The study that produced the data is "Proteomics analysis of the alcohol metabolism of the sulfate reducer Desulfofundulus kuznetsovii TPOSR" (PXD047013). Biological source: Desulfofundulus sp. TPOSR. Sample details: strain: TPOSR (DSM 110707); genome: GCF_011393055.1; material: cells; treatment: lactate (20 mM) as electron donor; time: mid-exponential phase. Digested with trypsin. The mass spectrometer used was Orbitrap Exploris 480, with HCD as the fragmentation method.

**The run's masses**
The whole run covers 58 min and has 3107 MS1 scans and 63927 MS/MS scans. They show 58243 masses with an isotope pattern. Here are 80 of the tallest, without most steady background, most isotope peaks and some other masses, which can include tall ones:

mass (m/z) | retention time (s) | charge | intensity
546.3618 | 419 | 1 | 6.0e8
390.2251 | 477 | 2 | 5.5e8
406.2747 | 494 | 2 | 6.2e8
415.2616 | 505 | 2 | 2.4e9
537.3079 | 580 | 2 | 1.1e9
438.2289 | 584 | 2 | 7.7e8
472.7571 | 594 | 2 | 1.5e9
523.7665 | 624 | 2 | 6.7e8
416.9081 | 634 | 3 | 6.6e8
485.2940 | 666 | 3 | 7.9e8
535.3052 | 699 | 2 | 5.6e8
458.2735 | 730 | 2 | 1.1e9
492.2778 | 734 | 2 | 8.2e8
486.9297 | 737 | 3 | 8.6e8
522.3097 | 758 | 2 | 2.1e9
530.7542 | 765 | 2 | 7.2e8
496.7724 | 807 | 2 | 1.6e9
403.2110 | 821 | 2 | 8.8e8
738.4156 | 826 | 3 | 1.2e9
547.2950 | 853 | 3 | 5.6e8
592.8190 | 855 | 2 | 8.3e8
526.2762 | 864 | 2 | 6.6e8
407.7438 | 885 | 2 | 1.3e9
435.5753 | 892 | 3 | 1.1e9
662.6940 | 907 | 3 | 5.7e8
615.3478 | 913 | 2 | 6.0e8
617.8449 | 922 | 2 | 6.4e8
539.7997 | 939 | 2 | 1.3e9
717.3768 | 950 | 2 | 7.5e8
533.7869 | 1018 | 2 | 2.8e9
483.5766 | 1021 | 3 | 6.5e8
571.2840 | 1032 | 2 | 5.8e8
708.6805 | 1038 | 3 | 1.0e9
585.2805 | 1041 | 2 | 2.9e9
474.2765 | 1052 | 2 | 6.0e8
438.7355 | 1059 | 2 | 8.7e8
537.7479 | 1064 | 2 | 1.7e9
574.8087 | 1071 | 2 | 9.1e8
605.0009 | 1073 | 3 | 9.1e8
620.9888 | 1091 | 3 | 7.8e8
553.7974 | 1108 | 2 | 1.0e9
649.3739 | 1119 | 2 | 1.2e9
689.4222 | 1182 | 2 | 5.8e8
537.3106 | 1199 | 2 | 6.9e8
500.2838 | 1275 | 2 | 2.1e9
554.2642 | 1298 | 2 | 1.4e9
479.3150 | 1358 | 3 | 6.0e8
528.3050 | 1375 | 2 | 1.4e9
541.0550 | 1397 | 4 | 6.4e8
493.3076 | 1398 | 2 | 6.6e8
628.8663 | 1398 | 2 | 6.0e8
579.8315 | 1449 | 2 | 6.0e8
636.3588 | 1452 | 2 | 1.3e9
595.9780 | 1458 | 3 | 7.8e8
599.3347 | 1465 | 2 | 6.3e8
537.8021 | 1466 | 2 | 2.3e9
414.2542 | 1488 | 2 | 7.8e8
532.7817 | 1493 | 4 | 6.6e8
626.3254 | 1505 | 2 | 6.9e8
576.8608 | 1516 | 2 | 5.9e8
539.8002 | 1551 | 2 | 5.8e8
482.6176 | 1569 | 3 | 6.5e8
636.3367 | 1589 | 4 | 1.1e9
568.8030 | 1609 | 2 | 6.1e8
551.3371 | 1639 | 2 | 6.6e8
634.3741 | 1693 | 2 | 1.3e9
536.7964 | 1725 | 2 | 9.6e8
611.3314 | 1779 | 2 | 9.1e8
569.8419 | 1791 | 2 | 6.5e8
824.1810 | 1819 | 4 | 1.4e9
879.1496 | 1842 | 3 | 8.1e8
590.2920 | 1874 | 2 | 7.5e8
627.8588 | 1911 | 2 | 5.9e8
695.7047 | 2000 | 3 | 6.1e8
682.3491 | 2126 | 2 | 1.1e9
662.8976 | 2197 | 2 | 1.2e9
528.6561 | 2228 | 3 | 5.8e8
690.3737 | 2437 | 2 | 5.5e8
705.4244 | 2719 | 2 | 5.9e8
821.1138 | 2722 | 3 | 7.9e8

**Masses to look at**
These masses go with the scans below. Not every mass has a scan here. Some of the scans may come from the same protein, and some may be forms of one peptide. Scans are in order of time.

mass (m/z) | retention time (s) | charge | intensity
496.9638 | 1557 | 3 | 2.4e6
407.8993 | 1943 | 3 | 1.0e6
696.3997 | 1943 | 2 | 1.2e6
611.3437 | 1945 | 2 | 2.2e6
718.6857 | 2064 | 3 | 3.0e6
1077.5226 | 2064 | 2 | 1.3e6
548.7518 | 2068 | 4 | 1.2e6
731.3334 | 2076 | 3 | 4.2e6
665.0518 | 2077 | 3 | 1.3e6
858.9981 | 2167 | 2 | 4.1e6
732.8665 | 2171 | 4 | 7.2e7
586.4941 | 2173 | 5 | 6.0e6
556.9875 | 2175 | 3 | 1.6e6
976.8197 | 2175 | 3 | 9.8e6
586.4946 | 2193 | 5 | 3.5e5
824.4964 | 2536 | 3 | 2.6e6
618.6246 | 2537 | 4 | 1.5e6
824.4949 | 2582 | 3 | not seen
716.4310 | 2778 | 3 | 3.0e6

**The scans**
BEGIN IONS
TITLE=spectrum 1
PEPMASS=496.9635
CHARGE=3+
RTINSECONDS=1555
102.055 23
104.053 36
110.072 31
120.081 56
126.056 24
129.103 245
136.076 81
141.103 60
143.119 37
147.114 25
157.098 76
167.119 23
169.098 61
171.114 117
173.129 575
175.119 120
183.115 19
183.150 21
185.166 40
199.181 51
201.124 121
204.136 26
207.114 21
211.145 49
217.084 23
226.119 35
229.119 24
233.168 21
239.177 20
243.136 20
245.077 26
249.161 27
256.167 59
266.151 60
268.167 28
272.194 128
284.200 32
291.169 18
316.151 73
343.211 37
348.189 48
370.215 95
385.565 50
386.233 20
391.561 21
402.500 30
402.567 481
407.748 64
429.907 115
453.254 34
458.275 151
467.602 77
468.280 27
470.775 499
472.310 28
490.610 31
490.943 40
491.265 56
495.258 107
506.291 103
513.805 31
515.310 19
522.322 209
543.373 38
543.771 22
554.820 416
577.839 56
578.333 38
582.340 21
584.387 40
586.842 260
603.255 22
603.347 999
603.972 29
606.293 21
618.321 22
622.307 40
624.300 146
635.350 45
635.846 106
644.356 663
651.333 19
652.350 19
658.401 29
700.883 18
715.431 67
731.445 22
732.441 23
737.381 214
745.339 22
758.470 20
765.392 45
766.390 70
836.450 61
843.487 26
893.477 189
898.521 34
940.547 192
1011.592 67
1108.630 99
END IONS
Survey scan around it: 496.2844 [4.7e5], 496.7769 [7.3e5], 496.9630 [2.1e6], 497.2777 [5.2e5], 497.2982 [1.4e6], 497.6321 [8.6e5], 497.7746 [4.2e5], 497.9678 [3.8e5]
First choice: IGLPPAPQMIKAPR (prob. 0.99)
Peaks accounted for: M immonium 104.05; a2 143.12; b2 171.11; y1 175.12; internal PPA 266.15; internal GLP 268.17; b3 284.20; y3 343.21; y11+++ 402.57; y8++ 470.78; internal PPAPQ 491.27; y9++ 506.29; y10++ 554.82; y5 584.39; y11++ 603.35; internal PPAPQM 622.31; y6 715.43; y7 843.49; y8 940.55; y9 1011.59; y10 1108.63

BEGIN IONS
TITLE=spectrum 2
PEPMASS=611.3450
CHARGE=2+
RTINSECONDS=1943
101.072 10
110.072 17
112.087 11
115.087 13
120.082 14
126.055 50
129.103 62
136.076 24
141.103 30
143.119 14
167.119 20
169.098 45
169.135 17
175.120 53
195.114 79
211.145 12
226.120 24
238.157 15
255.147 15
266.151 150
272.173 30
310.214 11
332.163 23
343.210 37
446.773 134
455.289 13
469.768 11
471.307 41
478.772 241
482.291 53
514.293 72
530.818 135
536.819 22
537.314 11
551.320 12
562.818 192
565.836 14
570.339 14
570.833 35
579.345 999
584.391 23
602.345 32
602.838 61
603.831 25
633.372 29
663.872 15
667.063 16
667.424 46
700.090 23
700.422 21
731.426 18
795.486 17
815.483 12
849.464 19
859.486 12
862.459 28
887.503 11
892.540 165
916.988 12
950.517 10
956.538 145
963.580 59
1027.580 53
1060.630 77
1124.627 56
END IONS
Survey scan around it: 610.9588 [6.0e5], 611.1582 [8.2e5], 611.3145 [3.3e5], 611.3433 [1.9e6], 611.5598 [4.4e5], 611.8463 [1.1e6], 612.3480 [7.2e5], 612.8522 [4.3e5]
Compared with scan 1, the neutral mass is about 267.19 Da lighter. Recurring here: scan 1's y1, y3 and y5.
First choice: PPAPQM(+15.99)IKAPR (prob. 0.99)
Peaks accounted for: Q immonium 101.07; R-NH3 immonium 112.09; a2 167.12; y1 175.12; b2 195.11; a3 238.16; y2-NH3 255.15; b3 266.15; y2 272.17; y3 343.21; y8-CH4SO++ 446.77; y4 471.31; y8++ 478.77; y9-CH4SO++ 482.29; y9++ 514.29; y10-CH4SO++ 530.82; y10++ 562.82; prec-CH4SO++ 579.35; y5 584.39; prec-H2O++ 602.35; prec-NH3++ 602.84; y6-CH4SO 667.42; y6 731.43; y7-CH4SO 795.49; b8-CH4SO 815.48; y7 859.49; b8-NH3 862.46; y8-CH4SO 892.54; b9 950.52; y8 956.54; y9-CH4SO 963.58; y9 1027.58; y10-CH4SO 1060.63; y10 1124.63

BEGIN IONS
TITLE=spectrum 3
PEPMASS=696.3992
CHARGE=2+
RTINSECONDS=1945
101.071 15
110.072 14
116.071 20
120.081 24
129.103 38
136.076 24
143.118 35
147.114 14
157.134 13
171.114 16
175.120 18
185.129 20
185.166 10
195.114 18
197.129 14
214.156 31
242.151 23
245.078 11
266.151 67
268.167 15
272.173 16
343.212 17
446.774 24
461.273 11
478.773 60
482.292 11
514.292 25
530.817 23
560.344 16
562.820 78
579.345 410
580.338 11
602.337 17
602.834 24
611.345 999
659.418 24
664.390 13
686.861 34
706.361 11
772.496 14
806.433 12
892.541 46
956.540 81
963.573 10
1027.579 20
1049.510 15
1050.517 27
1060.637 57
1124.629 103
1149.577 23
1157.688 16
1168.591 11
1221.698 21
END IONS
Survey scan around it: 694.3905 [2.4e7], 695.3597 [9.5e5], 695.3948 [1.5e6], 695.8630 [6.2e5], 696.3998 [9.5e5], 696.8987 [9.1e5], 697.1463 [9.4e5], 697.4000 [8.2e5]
Against scan 2, this peptide measures about 170.11 Da heavier. The two peak together, so the shorter may have broken off the longer in the ion source. Shared peaks include that scan's y2, y3, y8, y8++, y9, y9++, y10 and y10++.
First choice: GLPPAPQM(+15.99)IKAPR (prob. 0.95)
Peaks accounted for: Q immonium 101.07; a2 143.12; b2 171.11; y1 175.12; internal PP 195.11; internal PPA 266.15; b3 268.17; y2 272.17; y3 343.21; y8-CH4SO++ 446.77; y8++ 478.77; y9-CH4SO++ 482.29; y9++ 514.29; y10-CH4SO++ 530.82; y10++ 562.82; y11-CH4SO++ 579.35; y11-NH3++ 602.83; y11++ 611.35; y8-CH4SO 892.54; y8 956.54; y9-CH4SO 963.57; y9 1027.58; y10-CH4SO 1060.64; y10 1124.63; y11-CH4SO 1157.69

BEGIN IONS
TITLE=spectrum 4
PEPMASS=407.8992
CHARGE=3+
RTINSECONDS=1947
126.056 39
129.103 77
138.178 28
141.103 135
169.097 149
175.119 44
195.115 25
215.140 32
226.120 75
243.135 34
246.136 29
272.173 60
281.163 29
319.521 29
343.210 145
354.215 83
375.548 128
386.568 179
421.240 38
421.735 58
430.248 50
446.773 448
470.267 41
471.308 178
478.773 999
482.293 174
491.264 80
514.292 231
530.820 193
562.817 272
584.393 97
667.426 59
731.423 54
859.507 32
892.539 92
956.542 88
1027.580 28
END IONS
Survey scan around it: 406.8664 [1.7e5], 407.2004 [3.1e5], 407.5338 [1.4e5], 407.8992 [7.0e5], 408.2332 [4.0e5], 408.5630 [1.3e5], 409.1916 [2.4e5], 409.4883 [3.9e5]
The same neutral mass as scan 2, at another charge and at about the same time. Recurring here: that scan's y4, y5, y6, y8, y8++, y9, y9++ and y10++.
First choice: PPAPQM(+15.99)IKAPR (prob. 0.99)
Peaks accounted for: internal PA-CO 141.10; internal PA 169.10; y1 175.12; b2 195.12; internal PQ 226.12; y2 272.17; y3 343.21; y10+++ 375.55; prec-CH4SO+++ 386.57; y7-NH3++ 421.74; y7++ 430.25; y8-CH4SO++ 446.77; y8-NH3++ 470.27; y4 471.31; y8++ 478.77; y9-CH4SO++ 482.29; b5 491.26; y9++ 514.29; y10-CH4SO++ 530.82; y10++ 562.82; y5 584.39; y6-CH4SO 667.43; y6 731.42; y8-CH4SO 892.54; y8 956.54; y9 1027.58

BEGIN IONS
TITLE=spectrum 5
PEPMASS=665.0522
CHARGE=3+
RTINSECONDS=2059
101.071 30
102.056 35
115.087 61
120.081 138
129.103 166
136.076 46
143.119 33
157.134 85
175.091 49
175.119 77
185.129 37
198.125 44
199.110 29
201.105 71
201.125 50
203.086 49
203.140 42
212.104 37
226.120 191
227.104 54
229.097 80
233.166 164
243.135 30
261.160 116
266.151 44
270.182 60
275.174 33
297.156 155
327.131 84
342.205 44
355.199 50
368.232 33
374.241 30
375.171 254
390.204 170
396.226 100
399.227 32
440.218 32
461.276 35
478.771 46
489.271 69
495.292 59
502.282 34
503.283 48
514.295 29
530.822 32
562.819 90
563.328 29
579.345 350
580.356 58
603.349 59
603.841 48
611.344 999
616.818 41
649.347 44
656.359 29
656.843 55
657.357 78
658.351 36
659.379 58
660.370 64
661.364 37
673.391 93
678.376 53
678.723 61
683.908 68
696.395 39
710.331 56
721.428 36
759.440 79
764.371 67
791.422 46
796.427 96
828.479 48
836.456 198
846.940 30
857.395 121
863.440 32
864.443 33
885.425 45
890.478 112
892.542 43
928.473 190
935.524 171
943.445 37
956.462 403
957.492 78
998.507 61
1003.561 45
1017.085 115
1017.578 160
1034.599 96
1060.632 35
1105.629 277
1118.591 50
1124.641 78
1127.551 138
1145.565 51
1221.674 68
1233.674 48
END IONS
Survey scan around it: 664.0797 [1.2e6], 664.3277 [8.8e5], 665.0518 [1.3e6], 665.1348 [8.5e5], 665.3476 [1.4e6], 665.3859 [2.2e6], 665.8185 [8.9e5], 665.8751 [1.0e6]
Relative to scan 3, this peptide measures about 601.35 Da heavier. Recurring here: that scan's y1, y8++, y9++, y10++ and y11++.
First choice: FLEVIGLPPAPQM(+15.99)IKAPR (prob. 0.99)
Peaks accounted for: Q immonium 101.07; E immonium 102.06; F immonium 120.08; y1 175.12; a2 233.17; b2 261.16; internal PPA 266.15; internal VIG 270.18; internal APQ 297.16; internal LEV 342.21; b3 390.20; internal EVIG 399.23; a4 461.28; y8++ 478.77; b4 489.27; y9++ 514.30; y10-CH4SO++ 530.82; y10++ 562.82; y11-CH4SO++ 579.35; y11++ 611.34; b6 659.38; y13++ 696.40; y8-CH4SO 892.54; y10-CH4SO 1060.63; y11 1221.67

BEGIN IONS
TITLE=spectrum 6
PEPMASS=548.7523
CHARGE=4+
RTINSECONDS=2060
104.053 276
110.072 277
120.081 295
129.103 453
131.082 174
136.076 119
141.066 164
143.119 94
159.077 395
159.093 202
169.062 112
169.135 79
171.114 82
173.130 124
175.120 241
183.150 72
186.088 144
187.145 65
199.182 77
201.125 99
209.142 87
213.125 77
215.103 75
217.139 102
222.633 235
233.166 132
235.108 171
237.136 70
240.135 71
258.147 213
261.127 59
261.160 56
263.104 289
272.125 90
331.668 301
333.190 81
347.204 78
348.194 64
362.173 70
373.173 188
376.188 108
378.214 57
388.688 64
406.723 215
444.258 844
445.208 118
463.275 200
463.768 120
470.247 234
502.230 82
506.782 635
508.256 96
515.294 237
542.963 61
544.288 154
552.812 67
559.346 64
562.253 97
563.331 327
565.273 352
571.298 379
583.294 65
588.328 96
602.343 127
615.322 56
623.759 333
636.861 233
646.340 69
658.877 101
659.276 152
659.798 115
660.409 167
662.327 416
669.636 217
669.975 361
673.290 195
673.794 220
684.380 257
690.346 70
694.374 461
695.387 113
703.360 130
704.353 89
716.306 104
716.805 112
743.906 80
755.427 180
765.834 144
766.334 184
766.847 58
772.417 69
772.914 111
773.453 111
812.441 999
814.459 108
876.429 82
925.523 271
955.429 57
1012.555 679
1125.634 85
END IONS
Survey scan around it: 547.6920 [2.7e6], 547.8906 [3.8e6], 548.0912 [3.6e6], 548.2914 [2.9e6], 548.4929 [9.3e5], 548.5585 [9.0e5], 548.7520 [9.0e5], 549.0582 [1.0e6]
First choice: ANPYIFWKEEDVPGGFER and a calcium ion in place of two protons (+37.947 Da), position not fixed by the fragments (prob. 0.40)
Peaks accounted for: F immonium 120.08; Y immonium 136.08; W immonium 159.09; b2-NH3 169.06; y1 175.12; b2 186.09; y6++ 331.67; y4 508.26; y5 565.27; y6 662.33; y16+++ 669.64; y16+++ iso1 669.98; b11++ 716.31; b11++ iso1 716.81; b12++ 765.83; b12++ iso1 766.33; y8 876.43; y15++ 955.43

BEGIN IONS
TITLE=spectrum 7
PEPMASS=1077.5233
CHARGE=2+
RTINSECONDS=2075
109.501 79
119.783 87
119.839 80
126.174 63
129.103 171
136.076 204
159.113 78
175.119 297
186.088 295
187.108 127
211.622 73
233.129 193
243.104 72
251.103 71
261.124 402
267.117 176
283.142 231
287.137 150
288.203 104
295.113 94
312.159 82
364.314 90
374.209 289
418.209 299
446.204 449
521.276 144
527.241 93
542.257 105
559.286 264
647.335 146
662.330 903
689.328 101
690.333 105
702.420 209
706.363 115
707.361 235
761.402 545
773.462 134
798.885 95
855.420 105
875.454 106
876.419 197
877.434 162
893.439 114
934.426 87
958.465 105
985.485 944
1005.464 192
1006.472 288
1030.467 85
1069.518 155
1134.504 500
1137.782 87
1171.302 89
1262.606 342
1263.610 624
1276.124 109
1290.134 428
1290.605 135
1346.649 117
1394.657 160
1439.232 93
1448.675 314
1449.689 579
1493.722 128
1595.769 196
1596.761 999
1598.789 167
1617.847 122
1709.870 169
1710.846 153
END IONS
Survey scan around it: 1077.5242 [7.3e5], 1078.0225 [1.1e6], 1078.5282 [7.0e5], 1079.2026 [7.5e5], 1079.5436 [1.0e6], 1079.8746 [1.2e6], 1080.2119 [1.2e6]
First choice: ANPYIFWKEEDVPGGFER (prob. 0.99)
Peaks accounted for: Y immonium 136.08; y1 175.12; b2 186.09; b3 283.14; y2-NH3 287.14; internal DVP 312.16; internal PYI 374.21; a4 418.21; b4 446.20; internal PYIF 521.28; b5-NH3 542.26; b5 559.29; y6 662.33; b6-NH3 689.33; b6 706.36; internal PYIFW 707.36; y7 761.40; y8 876.42; y9 1005.46; y10 1134.50; y11 1262.61; y12 1448.68; y13 1595.77

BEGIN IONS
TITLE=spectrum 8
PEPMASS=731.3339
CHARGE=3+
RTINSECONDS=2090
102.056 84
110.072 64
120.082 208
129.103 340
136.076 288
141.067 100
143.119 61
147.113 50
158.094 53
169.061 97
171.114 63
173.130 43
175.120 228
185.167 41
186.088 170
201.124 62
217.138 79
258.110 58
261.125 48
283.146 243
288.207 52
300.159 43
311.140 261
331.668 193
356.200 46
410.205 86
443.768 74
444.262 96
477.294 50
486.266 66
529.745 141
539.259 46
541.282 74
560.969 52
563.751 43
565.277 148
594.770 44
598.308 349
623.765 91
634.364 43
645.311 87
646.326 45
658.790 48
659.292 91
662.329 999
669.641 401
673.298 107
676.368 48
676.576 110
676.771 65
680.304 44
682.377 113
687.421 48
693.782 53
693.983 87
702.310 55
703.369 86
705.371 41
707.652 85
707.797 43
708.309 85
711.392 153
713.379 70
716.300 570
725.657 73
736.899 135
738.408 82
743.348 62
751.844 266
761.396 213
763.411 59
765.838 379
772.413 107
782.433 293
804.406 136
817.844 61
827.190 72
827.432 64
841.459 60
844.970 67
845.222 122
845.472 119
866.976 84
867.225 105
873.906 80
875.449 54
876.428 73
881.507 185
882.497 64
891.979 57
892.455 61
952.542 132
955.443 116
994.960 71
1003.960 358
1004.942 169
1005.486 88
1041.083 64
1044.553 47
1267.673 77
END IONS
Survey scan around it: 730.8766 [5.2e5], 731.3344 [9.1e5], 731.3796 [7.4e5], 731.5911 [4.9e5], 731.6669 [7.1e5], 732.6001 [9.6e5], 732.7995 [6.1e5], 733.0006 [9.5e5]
First choice: ANPYIFWKEEDVPGGFER with a calcium ion in place of two protons (+37.947 Da); the site is not settled (prob. 0.40)
Peaks accounted for: E immonium 102.06; F immonium 120.08; Y immonium 136.08; a2 158.09; b2-NH3 169.06; y1 175.12; b2 186.09; b3 283.15; y6++ 331.67; b5-H2O 541.28; y5 565.28; y6-NH3 645.31; b10++ 658.79; y6 662.33; y16+++ 669.64; y17+++ 707.65; b11-NH3++ 707.80; b11++ 716.30; prec-NH3+++ 725.66; y7 761.40; b12++ 765.84; y14++ 873.91; y8 876.43; b7 892.46; y15++ 955.44; y16-H2O++ 994.96; y16++ 1003.96; y9 1005.49

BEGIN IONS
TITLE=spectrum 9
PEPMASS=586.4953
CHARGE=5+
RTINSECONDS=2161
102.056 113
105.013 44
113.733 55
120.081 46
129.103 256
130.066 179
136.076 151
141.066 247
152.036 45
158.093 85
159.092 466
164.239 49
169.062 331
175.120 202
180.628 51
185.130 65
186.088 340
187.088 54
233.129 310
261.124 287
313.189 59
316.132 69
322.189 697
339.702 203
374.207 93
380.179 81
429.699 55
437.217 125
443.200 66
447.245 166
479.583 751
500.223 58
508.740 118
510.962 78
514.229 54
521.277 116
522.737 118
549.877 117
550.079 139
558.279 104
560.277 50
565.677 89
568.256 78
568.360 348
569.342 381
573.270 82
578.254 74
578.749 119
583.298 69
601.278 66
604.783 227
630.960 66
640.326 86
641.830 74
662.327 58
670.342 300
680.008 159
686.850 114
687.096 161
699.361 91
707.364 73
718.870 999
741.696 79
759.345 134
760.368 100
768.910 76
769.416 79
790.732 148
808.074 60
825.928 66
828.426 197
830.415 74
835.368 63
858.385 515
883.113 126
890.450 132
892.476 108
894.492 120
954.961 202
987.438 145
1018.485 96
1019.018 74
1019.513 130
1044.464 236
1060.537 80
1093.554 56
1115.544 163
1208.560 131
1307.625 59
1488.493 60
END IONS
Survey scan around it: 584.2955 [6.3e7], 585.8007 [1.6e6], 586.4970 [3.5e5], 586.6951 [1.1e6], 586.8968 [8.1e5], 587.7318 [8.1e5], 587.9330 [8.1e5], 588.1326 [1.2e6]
First choice: ANPYIFWKEEDVPGGFERDIKDFR (prob. 0.99)
Peaks accounted for: E immonium 102.06; F immonium 120.08; Y immonium 136.08; a2 158.09; W immonium 159.09; b2-NH3 169.06; y1 175.12; b2 186.09; internal PY-CO 233.13; internal PY 261.12; y2 322.19; y5++ 339.70; internal PYI 374.21; y3 437.22; y12+++ 479.58; internal PYIF 521.28; internal WKEE 573.27; y10++ 641.83; y11++ 670.34; y12++ 718.87; y18+++ 741.70; y19+++ 790.73; y14++ 825.93; y20+++ 828.43; y15++ 890.45; y16++ 954.96; y17++ 1019.02; y17++ iso1 1019.51

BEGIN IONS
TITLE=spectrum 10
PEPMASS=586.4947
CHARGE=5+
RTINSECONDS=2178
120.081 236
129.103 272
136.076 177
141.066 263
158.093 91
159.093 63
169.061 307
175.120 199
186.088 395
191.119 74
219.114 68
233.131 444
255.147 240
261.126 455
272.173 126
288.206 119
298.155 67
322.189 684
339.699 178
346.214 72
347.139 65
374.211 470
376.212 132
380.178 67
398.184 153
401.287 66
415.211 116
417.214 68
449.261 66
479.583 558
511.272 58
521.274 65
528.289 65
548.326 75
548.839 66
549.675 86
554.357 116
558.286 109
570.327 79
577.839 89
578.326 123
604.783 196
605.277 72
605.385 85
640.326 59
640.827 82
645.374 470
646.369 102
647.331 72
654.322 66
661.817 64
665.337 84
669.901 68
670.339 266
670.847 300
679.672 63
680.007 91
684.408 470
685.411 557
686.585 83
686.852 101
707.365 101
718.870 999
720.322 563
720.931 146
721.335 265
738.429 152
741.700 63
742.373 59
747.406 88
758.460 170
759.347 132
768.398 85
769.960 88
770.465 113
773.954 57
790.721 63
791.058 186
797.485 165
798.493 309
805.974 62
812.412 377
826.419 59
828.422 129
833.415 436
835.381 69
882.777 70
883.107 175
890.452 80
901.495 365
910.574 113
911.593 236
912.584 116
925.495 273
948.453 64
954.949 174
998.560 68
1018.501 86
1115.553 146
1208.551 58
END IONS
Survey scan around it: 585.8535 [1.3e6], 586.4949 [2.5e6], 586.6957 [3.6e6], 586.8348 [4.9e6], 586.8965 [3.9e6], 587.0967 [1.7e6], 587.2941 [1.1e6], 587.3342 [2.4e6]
The same precursor as scan 9 and at about the same time. Recurring here: that scan's y11++, y12++, y12+++, y15++, y16++, y18+++, y19+++ and y20+++.
First choice: ANPYIFWKEEDVPGGFERDIKDFR (prob. 0.99)
Peaks accounted for: F immonium 120.08; Y immonium 136.08; a2 158.09; W immonium 159.09; b2-NH3 169.06; y1 175.12; b2 186.09; y3++ 219.11; a3 255.15; y2 322.19; y5++ 339.70; y12+++ 479.58; internal PYIF 521.27; y11-NH3++ 661.82; y11++ 670.34; y17+++ 679.67; y17+++ iso1 680.01; y12++ 718.87; y18+++ 741.70; y13++ 768.40; y19+++ 790.72; y20+++ 828.42; y21+++ 882.78; y21+++ iso1 883.11; y15++ 890.45; y16++ 954.95
Further peaks fit a co-eluting peptide: M(+15.99)LIIPAIDLR (2+), giving b2 261.13; y2 288.21; b3 374.21; y6 684.41; y7 797.49; y8 910.57

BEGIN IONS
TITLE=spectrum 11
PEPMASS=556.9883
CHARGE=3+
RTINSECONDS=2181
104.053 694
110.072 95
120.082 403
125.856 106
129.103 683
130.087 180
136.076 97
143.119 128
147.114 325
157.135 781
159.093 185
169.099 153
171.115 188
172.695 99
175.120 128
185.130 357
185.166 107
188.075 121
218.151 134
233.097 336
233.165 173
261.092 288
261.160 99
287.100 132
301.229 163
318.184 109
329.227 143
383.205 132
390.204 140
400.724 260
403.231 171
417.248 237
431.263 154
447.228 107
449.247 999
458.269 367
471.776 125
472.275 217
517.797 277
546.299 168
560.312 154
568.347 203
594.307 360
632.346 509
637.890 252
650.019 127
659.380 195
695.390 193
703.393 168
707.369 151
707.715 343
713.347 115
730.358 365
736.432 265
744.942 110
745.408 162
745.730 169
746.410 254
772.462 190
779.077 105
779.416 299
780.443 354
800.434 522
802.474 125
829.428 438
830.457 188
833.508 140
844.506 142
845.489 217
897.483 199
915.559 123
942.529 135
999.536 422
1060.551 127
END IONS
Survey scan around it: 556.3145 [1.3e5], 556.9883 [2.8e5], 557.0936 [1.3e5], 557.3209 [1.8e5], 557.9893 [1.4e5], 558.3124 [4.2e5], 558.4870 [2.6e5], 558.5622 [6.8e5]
Against scan 5, this peptide measures about 324.19 Da lighter. The peaks in common include that scan's b2, b3 and b6. Moved by the same mass, divided by the ion's charge: that scan's y10++ to 400.72 (y7++ here), y11 to 897.48 (y8 here), y11++ to 449.25 (y8++ here).
First choice: FLEVIGLPPAPQM(+15.99)IK (prob. 0.99)
Peaks accounted for: M immonium 104.05; F immonium 120.08; y1-H2O 129.10; y1-NH3 130.09; y1 147.11; a2 233.17; b2 261.16; b3 390.20; y7++ 400.72; y8-CH4SO++ 417.25; y8++ 449.25; y5-CH4SO 568.35; y5 632.35; b6 659.38; y6 703.39; b7 772.46; y7 800.43; y8 897.48

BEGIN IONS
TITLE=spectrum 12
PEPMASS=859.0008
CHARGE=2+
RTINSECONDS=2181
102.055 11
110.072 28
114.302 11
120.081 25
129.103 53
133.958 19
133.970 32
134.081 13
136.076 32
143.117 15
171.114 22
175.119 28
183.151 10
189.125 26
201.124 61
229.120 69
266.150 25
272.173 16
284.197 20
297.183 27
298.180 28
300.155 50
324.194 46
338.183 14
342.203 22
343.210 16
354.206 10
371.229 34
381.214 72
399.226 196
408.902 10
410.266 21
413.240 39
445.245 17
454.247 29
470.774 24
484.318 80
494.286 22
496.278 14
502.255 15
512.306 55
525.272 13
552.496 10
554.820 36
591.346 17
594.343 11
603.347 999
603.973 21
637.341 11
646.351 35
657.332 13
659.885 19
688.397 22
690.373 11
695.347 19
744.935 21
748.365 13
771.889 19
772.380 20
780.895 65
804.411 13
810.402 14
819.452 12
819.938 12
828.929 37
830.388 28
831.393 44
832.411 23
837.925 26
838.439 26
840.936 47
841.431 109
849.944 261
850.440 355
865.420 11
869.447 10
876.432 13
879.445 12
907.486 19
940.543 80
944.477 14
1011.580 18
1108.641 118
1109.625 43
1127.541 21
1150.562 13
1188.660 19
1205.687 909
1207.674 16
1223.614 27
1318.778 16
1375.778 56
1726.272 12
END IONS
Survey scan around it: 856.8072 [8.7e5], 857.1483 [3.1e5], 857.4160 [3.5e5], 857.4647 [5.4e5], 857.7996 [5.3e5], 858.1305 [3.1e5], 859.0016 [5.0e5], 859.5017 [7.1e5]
Relative to scan 1, this peptide measures about 228.12 Da heavier. The peaks in common include that scan's y1, y3, y8, y8++, y9, y10, y10++ and y11++. Moved by the same mass: scan 1's b2 to 399.23 (b4 here), b3 to 512.31 (b5 here).
First choice: EVIGLPPAPQMIKAPR (prob. 0.99)
Peaks accounted for: a1 102.06; internal IG-CO 143.12; internal IG 171.11; y1 175.12; a2 201.12; b2 229.12; internal PPA 266.15; y2 272.17; internal IGL 284.20; b3-H2O 324.19; b3 342.20; y3 343.21; a4 371.23; b4-H2O 381.21; b4 399.23; y8++ 470.77; a5 484.32; b5 512.31; y10++ 554.82; b6-H2O 591.35; y11++ 603.35; y12++ 659.89; y13++ 688.40; y14++ 744.94; y8 940.54; y9 1011.58; y10 1108.64; y11-NH3 1188.66; y11 1205.69; y12 1318.78; y13 1375.78

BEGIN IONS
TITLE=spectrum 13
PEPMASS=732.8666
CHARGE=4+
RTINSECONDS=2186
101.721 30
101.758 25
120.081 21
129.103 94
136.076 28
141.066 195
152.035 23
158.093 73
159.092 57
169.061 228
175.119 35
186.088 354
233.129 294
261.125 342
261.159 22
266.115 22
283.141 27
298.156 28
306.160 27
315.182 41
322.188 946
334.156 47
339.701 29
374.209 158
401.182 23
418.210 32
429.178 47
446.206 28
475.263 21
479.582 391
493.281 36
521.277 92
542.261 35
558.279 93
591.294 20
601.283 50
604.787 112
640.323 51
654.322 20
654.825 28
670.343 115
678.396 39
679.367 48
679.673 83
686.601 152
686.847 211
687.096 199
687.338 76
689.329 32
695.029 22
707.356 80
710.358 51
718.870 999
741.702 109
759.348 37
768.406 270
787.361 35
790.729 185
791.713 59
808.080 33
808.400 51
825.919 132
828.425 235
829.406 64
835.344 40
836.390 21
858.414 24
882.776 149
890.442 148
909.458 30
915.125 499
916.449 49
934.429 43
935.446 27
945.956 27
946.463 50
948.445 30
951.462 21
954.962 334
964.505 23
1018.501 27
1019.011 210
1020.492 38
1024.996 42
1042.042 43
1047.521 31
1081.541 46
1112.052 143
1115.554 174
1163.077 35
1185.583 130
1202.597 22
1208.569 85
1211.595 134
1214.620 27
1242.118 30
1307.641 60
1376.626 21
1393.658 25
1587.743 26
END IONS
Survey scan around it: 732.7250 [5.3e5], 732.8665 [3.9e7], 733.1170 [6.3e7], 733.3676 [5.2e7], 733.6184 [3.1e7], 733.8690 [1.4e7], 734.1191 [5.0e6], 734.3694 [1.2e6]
Same neutral mass as scan 10, in a different charge state and at about the same time. The peaks in common include that scan's y13++, y15++, y16++, y17+++, y18+++, y19+++, y20+++ and y21+++.
First choice: ANPYIFWKEEDVPGGFERDIKDFR (prob. 0.99)
Peaks accounted for: F immonium 120.08; Y immonium 136.08; a2 158.09; W immonium 159.09; b2-NH3 169.06; y1 175.12; b2 186.09; internal PY-CO 233.13; internal PY 261.13; internal IF 261.16; b3-NH3 266.12; b3 283.14; internal FW-CO 306.16; internal WK 315.18; y2 322.19; internal FW 334.16; y5++ 339.70; internal PYI 374.21; internal ERD 401.18; a4 418.21; b4-NH3 429.18; b4 446.21; y7++ 475.26; y12+++ 479.58; internal PYIF 521.28; b5-NH3 542.26; internal FWKE 591.29; y11++ 670.34; y5 678.40; y17+++ 679.67; y22++++ 686.60; y22++++ iso1 686.85; y22++++ iso2 687.10; b6-NH3 689.33; internal PYIFW 707.36; y12-NH3++ 710.36; y12++ 718.87; y18+++ 741.70; y13++ 768.41; y19+++ 790.73; y14++ 825.92; y20+++ 828.43; y21+++ 882.78; y15++ 890.44; y22+++ 915.13; y16-H2O++ 945.96; y16-H2O++ iso1 946.46; y16++ 954.96; y17++ 1019.01; y18++ 1112.05; y19++ 1185.58; y20++ 1242.12; b11-NH3 1376.63; b11 1393.66

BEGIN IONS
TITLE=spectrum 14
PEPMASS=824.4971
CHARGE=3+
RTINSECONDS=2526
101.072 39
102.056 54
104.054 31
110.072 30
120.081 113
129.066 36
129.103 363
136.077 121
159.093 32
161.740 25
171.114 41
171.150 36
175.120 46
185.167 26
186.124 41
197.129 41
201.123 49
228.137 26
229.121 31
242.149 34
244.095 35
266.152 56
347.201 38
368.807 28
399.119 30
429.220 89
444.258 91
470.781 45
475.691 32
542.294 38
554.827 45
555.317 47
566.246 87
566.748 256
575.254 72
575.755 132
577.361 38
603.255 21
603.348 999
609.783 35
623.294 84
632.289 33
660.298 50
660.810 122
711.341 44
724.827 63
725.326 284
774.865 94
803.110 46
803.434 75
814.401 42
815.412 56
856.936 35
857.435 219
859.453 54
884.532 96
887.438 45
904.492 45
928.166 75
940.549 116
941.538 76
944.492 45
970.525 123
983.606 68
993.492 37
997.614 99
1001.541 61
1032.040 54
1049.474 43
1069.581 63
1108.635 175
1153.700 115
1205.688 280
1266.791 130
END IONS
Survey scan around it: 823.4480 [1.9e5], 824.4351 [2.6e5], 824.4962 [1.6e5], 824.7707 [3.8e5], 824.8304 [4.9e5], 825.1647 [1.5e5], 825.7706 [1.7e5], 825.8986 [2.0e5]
Relative to scan 12, the neutral mass is about 754.48 Da heavier. Recurring here: scan 12's y1, y8, y8++, y10, y10++, y11 and y11++. Shifted by that mass: that scan's b2 to 983.61 (b9 here), b4 to 1153.70 (b11 here), b5 to 1266.79 (b12 here).
First choice: VGLPKFLEVIGLPPAPQMIKAPR (prob. 0.90)
Peaks accounted for: Q immonium 101.07; E immonium 102.06; M immonium 104.05; F immonium 120.08; a2 129.10; internal GL 171.11; y1 175.12; internal EV-CO 201.12; internal EV 229.12; internal PPA 266.15; y8++ 470.78; y10++ 554.83; b11++ 577.36; y11++ 603.35; b8 884.53; y8 940.55; b9 983.61; y10 1108.64; b11 1153.70; y11 1205.69; b12 1266.79

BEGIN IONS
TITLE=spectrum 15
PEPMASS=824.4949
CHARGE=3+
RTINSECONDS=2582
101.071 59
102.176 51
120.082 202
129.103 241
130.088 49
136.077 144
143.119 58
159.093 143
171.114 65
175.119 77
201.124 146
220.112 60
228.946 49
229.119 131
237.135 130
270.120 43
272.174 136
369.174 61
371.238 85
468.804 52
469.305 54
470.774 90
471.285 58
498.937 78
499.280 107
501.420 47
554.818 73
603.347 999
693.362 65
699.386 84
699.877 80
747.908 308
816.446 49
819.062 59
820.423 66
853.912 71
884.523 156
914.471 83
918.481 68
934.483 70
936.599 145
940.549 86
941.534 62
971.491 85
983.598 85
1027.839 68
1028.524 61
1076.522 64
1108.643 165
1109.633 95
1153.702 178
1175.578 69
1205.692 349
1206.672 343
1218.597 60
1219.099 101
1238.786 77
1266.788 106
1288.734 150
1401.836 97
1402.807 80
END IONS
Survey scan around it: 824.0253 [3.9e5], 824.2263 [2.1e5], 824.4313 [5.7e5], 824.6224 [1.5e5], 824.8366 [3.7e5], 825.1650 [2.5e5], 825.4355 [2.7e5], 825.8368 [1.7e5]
Same precursor as scan 14. Shared peaks include that scan's b12, y1, y8, y8++, y10, y10++, y11 and y11++.
First choice: VGLPKFLEVIGLPPAPQMIKAPR (prob. 0.90)
Peaks accounted for: Q immonium 101.07; F immonium 120.08; a2 129.10; internal GL-CO 143.12; internal GL 171.11; y1 175.12; internal EV-CO 201.12; internal EV 229.12; y2 272.17; y8++ 470.77; y10++ 554.82; y11++ 603.35; b8 884.52; y8 940.55; b9 983.60; y10 1108.64; b11 1153.70; y11 1205.69; a12 1238.79; b12 1266.79

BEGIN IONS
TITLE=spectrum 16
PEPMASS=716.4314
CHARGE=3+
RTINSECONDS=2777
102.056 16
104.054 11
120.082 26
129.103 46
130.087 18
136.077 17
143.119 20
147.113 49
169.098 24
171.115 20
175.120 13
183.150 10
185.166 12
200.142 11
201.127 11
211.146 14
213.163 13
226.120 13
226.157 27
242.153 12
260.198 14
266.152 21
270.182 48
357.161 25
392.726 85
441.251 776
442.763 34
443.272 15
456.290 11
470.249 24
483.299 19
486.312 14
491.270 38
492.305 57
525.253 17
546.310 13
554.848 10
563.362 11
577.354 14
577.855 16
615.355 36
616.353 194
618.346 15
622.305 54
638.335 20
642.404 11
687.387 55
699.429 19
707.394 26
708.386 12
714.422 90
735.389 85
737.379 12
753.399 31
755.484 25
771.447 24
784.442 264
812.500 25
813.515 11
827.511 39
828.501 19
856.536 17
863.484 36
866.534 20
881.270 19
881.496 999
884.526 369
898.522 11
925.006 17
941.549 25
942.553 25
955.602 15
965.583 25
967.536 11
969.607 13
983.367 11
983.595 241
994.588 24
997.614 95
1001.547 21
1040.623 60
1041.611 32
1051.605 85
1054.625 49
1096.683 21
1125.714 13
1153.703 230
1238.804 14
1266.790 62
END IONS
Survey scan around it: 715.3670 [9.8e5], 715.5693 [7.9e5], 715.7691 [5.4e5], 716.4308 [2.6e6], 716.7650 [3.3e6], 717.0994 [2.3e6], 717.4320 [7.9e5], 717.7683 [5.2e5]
Against scan 15, this peptide measures about 324.19 Da lighter. Recurring here: that scan's b8, b9, b11 and b12. Moved by the same mass, divided by the ion's charge: that scan's y8 to 616.35 (y5 here), y10 to 784.44 (y7 here), y10++ to 392.73 (y7++ here), y11 to 881.50 (y8 here), y11++ to 441.25 (y8++ here).
First choice: VGLPKFLEVIGLPPAPQMIK (prob. 0.99)
Peaks accounted for: E immonium 102.06; M immonium 104.05; F immonium 120.08; a2 129.10; y1-NH3 130.09; internal GL-CO 143.12; y1 147.11; internal PA 169.10; internal GL 171.12; internal LP-CO 183.15; internal VI-CO 185.17; internal LP 211.15; internal VI 213.16; internal PQ 226.12; internal PK 226.16; y2 260.20; internal PPA 266.15; b3 270.18; internal PQM 357.16; y7++ 392.73; y8++ 441.25; b8++ 442.76; internal PQMI 470.25; b9-H2O++ 483.30; internal LPKF 486.31; b9++ 492.31; internal PAPQM 525.25; b11++ 577.35; b11++ iso1 577.86; internal PKFLE 615.36; y5 616.35; internal PPAPQM 622.31; internal PAPQMI 638.34; b6 642.40; y6 687.39; internal PKFLEV 714.42; b7 755.48; y7 784.44; a8 856.54; y8 881.50; b8 884.53; a9 955.60; b9-H2O 965.58; b9 983.60; y9 994.59; y10 1051.61; b10 1096.68; a11 1125.71; b11 1153.70; b12 1266.79

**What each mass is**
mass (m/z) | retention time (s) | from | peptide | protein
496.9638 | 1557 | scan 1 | IGLPPAPQMIKAPR | Dissimilatory sulfite reductase alpha subunit (A0A1M6D9M2)
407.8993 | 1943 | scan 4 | PPAPQM(+15.99)IKAPR | Dissimilatory sulfite reductase alpha subunit (A0A1M6D9M2)
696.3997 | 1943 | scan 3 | GLPPAPQM(+15.99)IKAPR | Dissimilatory sulfite reductase alpha subunit (A0A1M6D9M2)
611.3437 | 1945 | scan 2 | PPAPQM(+15.99)IKAPR | Dissimilatory sulfite reductase alpha subunit (A0A1M6D9M2)
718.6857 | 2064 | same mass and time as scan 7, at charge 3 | ANPYIFWKEEDVPGGFER | Dissimilatory sulfite reductase alpha subunit (A0A1M6D9M2)
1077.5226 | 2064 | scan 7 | ANPYIFWKEEDVPGGFER | Dissimilatory sulfite reductase alpha subunit (A0A1M6D9M2)
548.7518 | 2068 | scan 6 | ANPYIFWKEEDVPGGFER with a calcium ion in place of two protons (+37.947 Da); the site is not settled (only a guess) | Dissimilatory sulfite reductase alpha subunit (A0A1M6D9M2), if the peptide is right
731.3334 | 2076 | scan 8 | ANPYIFWKEEDVPGGFER with a calcium ion in place of two protons (+37.947 Da) (unlocalised) (only a guess) | Dissimilatory sulfite reductase alpha subunit (A0A1M6D9M2), if the peptide is right
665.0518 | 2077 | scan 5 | FLEVIGLPPAPQM(+15.99)IKAPR | Dissimilatory sulfite reductase alpha subunit (A0A1M6D9M2)
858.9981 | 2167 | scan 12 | EVIGLPPAPQMIKAPR | Dissimilatory sulfite reductase alpha subunit (A0A1M6D9M2)
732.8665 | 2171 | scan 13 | ANPYIFWKEEDVPGGFERDIKDFR | Dissimilatory sulfite reductase alpha subunit (A0A1M6D9M2)
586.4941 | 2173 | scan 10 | ANPYIFWKEEDVPGGFERDIKDFR | Dissimilatory sulfite reductase alpha subunit (A0A1M6D9M2)
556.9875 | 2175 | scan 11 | FLEVIGLPPAPQM(+15.99)IK | Dissimilatory sulfite reductase alpha subunit (A0A1M6D9M2)
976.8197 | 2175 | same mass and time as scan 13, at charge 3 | ANPYIFWKEEDVPGGFERDIKDFR | Dissimilatory sulfite reductase alpha subunit (A0A1M6D9M2)
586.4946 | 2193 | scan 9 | ANPYIFWKEEDVPGGFERDIKDFR | Dissimilatory sulfite reductase alpha subunit (A0A1M6D9M2)
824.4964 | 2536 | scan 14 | VGLPKFLEVIGLPPAPQMIKAPR | Dissimilatory sulfite reductase alpha subunit (A0A1M6D9M2)
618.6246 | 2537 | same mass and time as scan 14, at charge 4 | VGLPKFLEVIGLPPAPQMIKAPR | Dissimilatory sulfite reductase alpha subunit (A0A1M6D9M2)
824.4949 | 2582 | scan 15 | VGLPKFLEVIGLPPAPQMIKAPR | Dissimilatory sulfite reductase alpha subunit (A0A1M6D9M2)
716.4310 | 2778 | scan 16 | VGLPKFLEVIGLPPAPQMIK | Dissimilatory sulfite reductase alpha subunit (A0A1M6D9M2)

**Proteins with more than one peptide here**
- Scans 1, 2, 3, 4, 5, 7, 9, 10, 11, 12, 13, 14, 15 and 16: 10 peptides of Dissimilatory sulfite reductase alpha subunit (SAMN02745219_00872, A0A1M6D9M2, Desulfofundulus thermosubterraneus). These scans cover residues 420-466 of its 471 residues. Scans 6 and 8 may belong here too.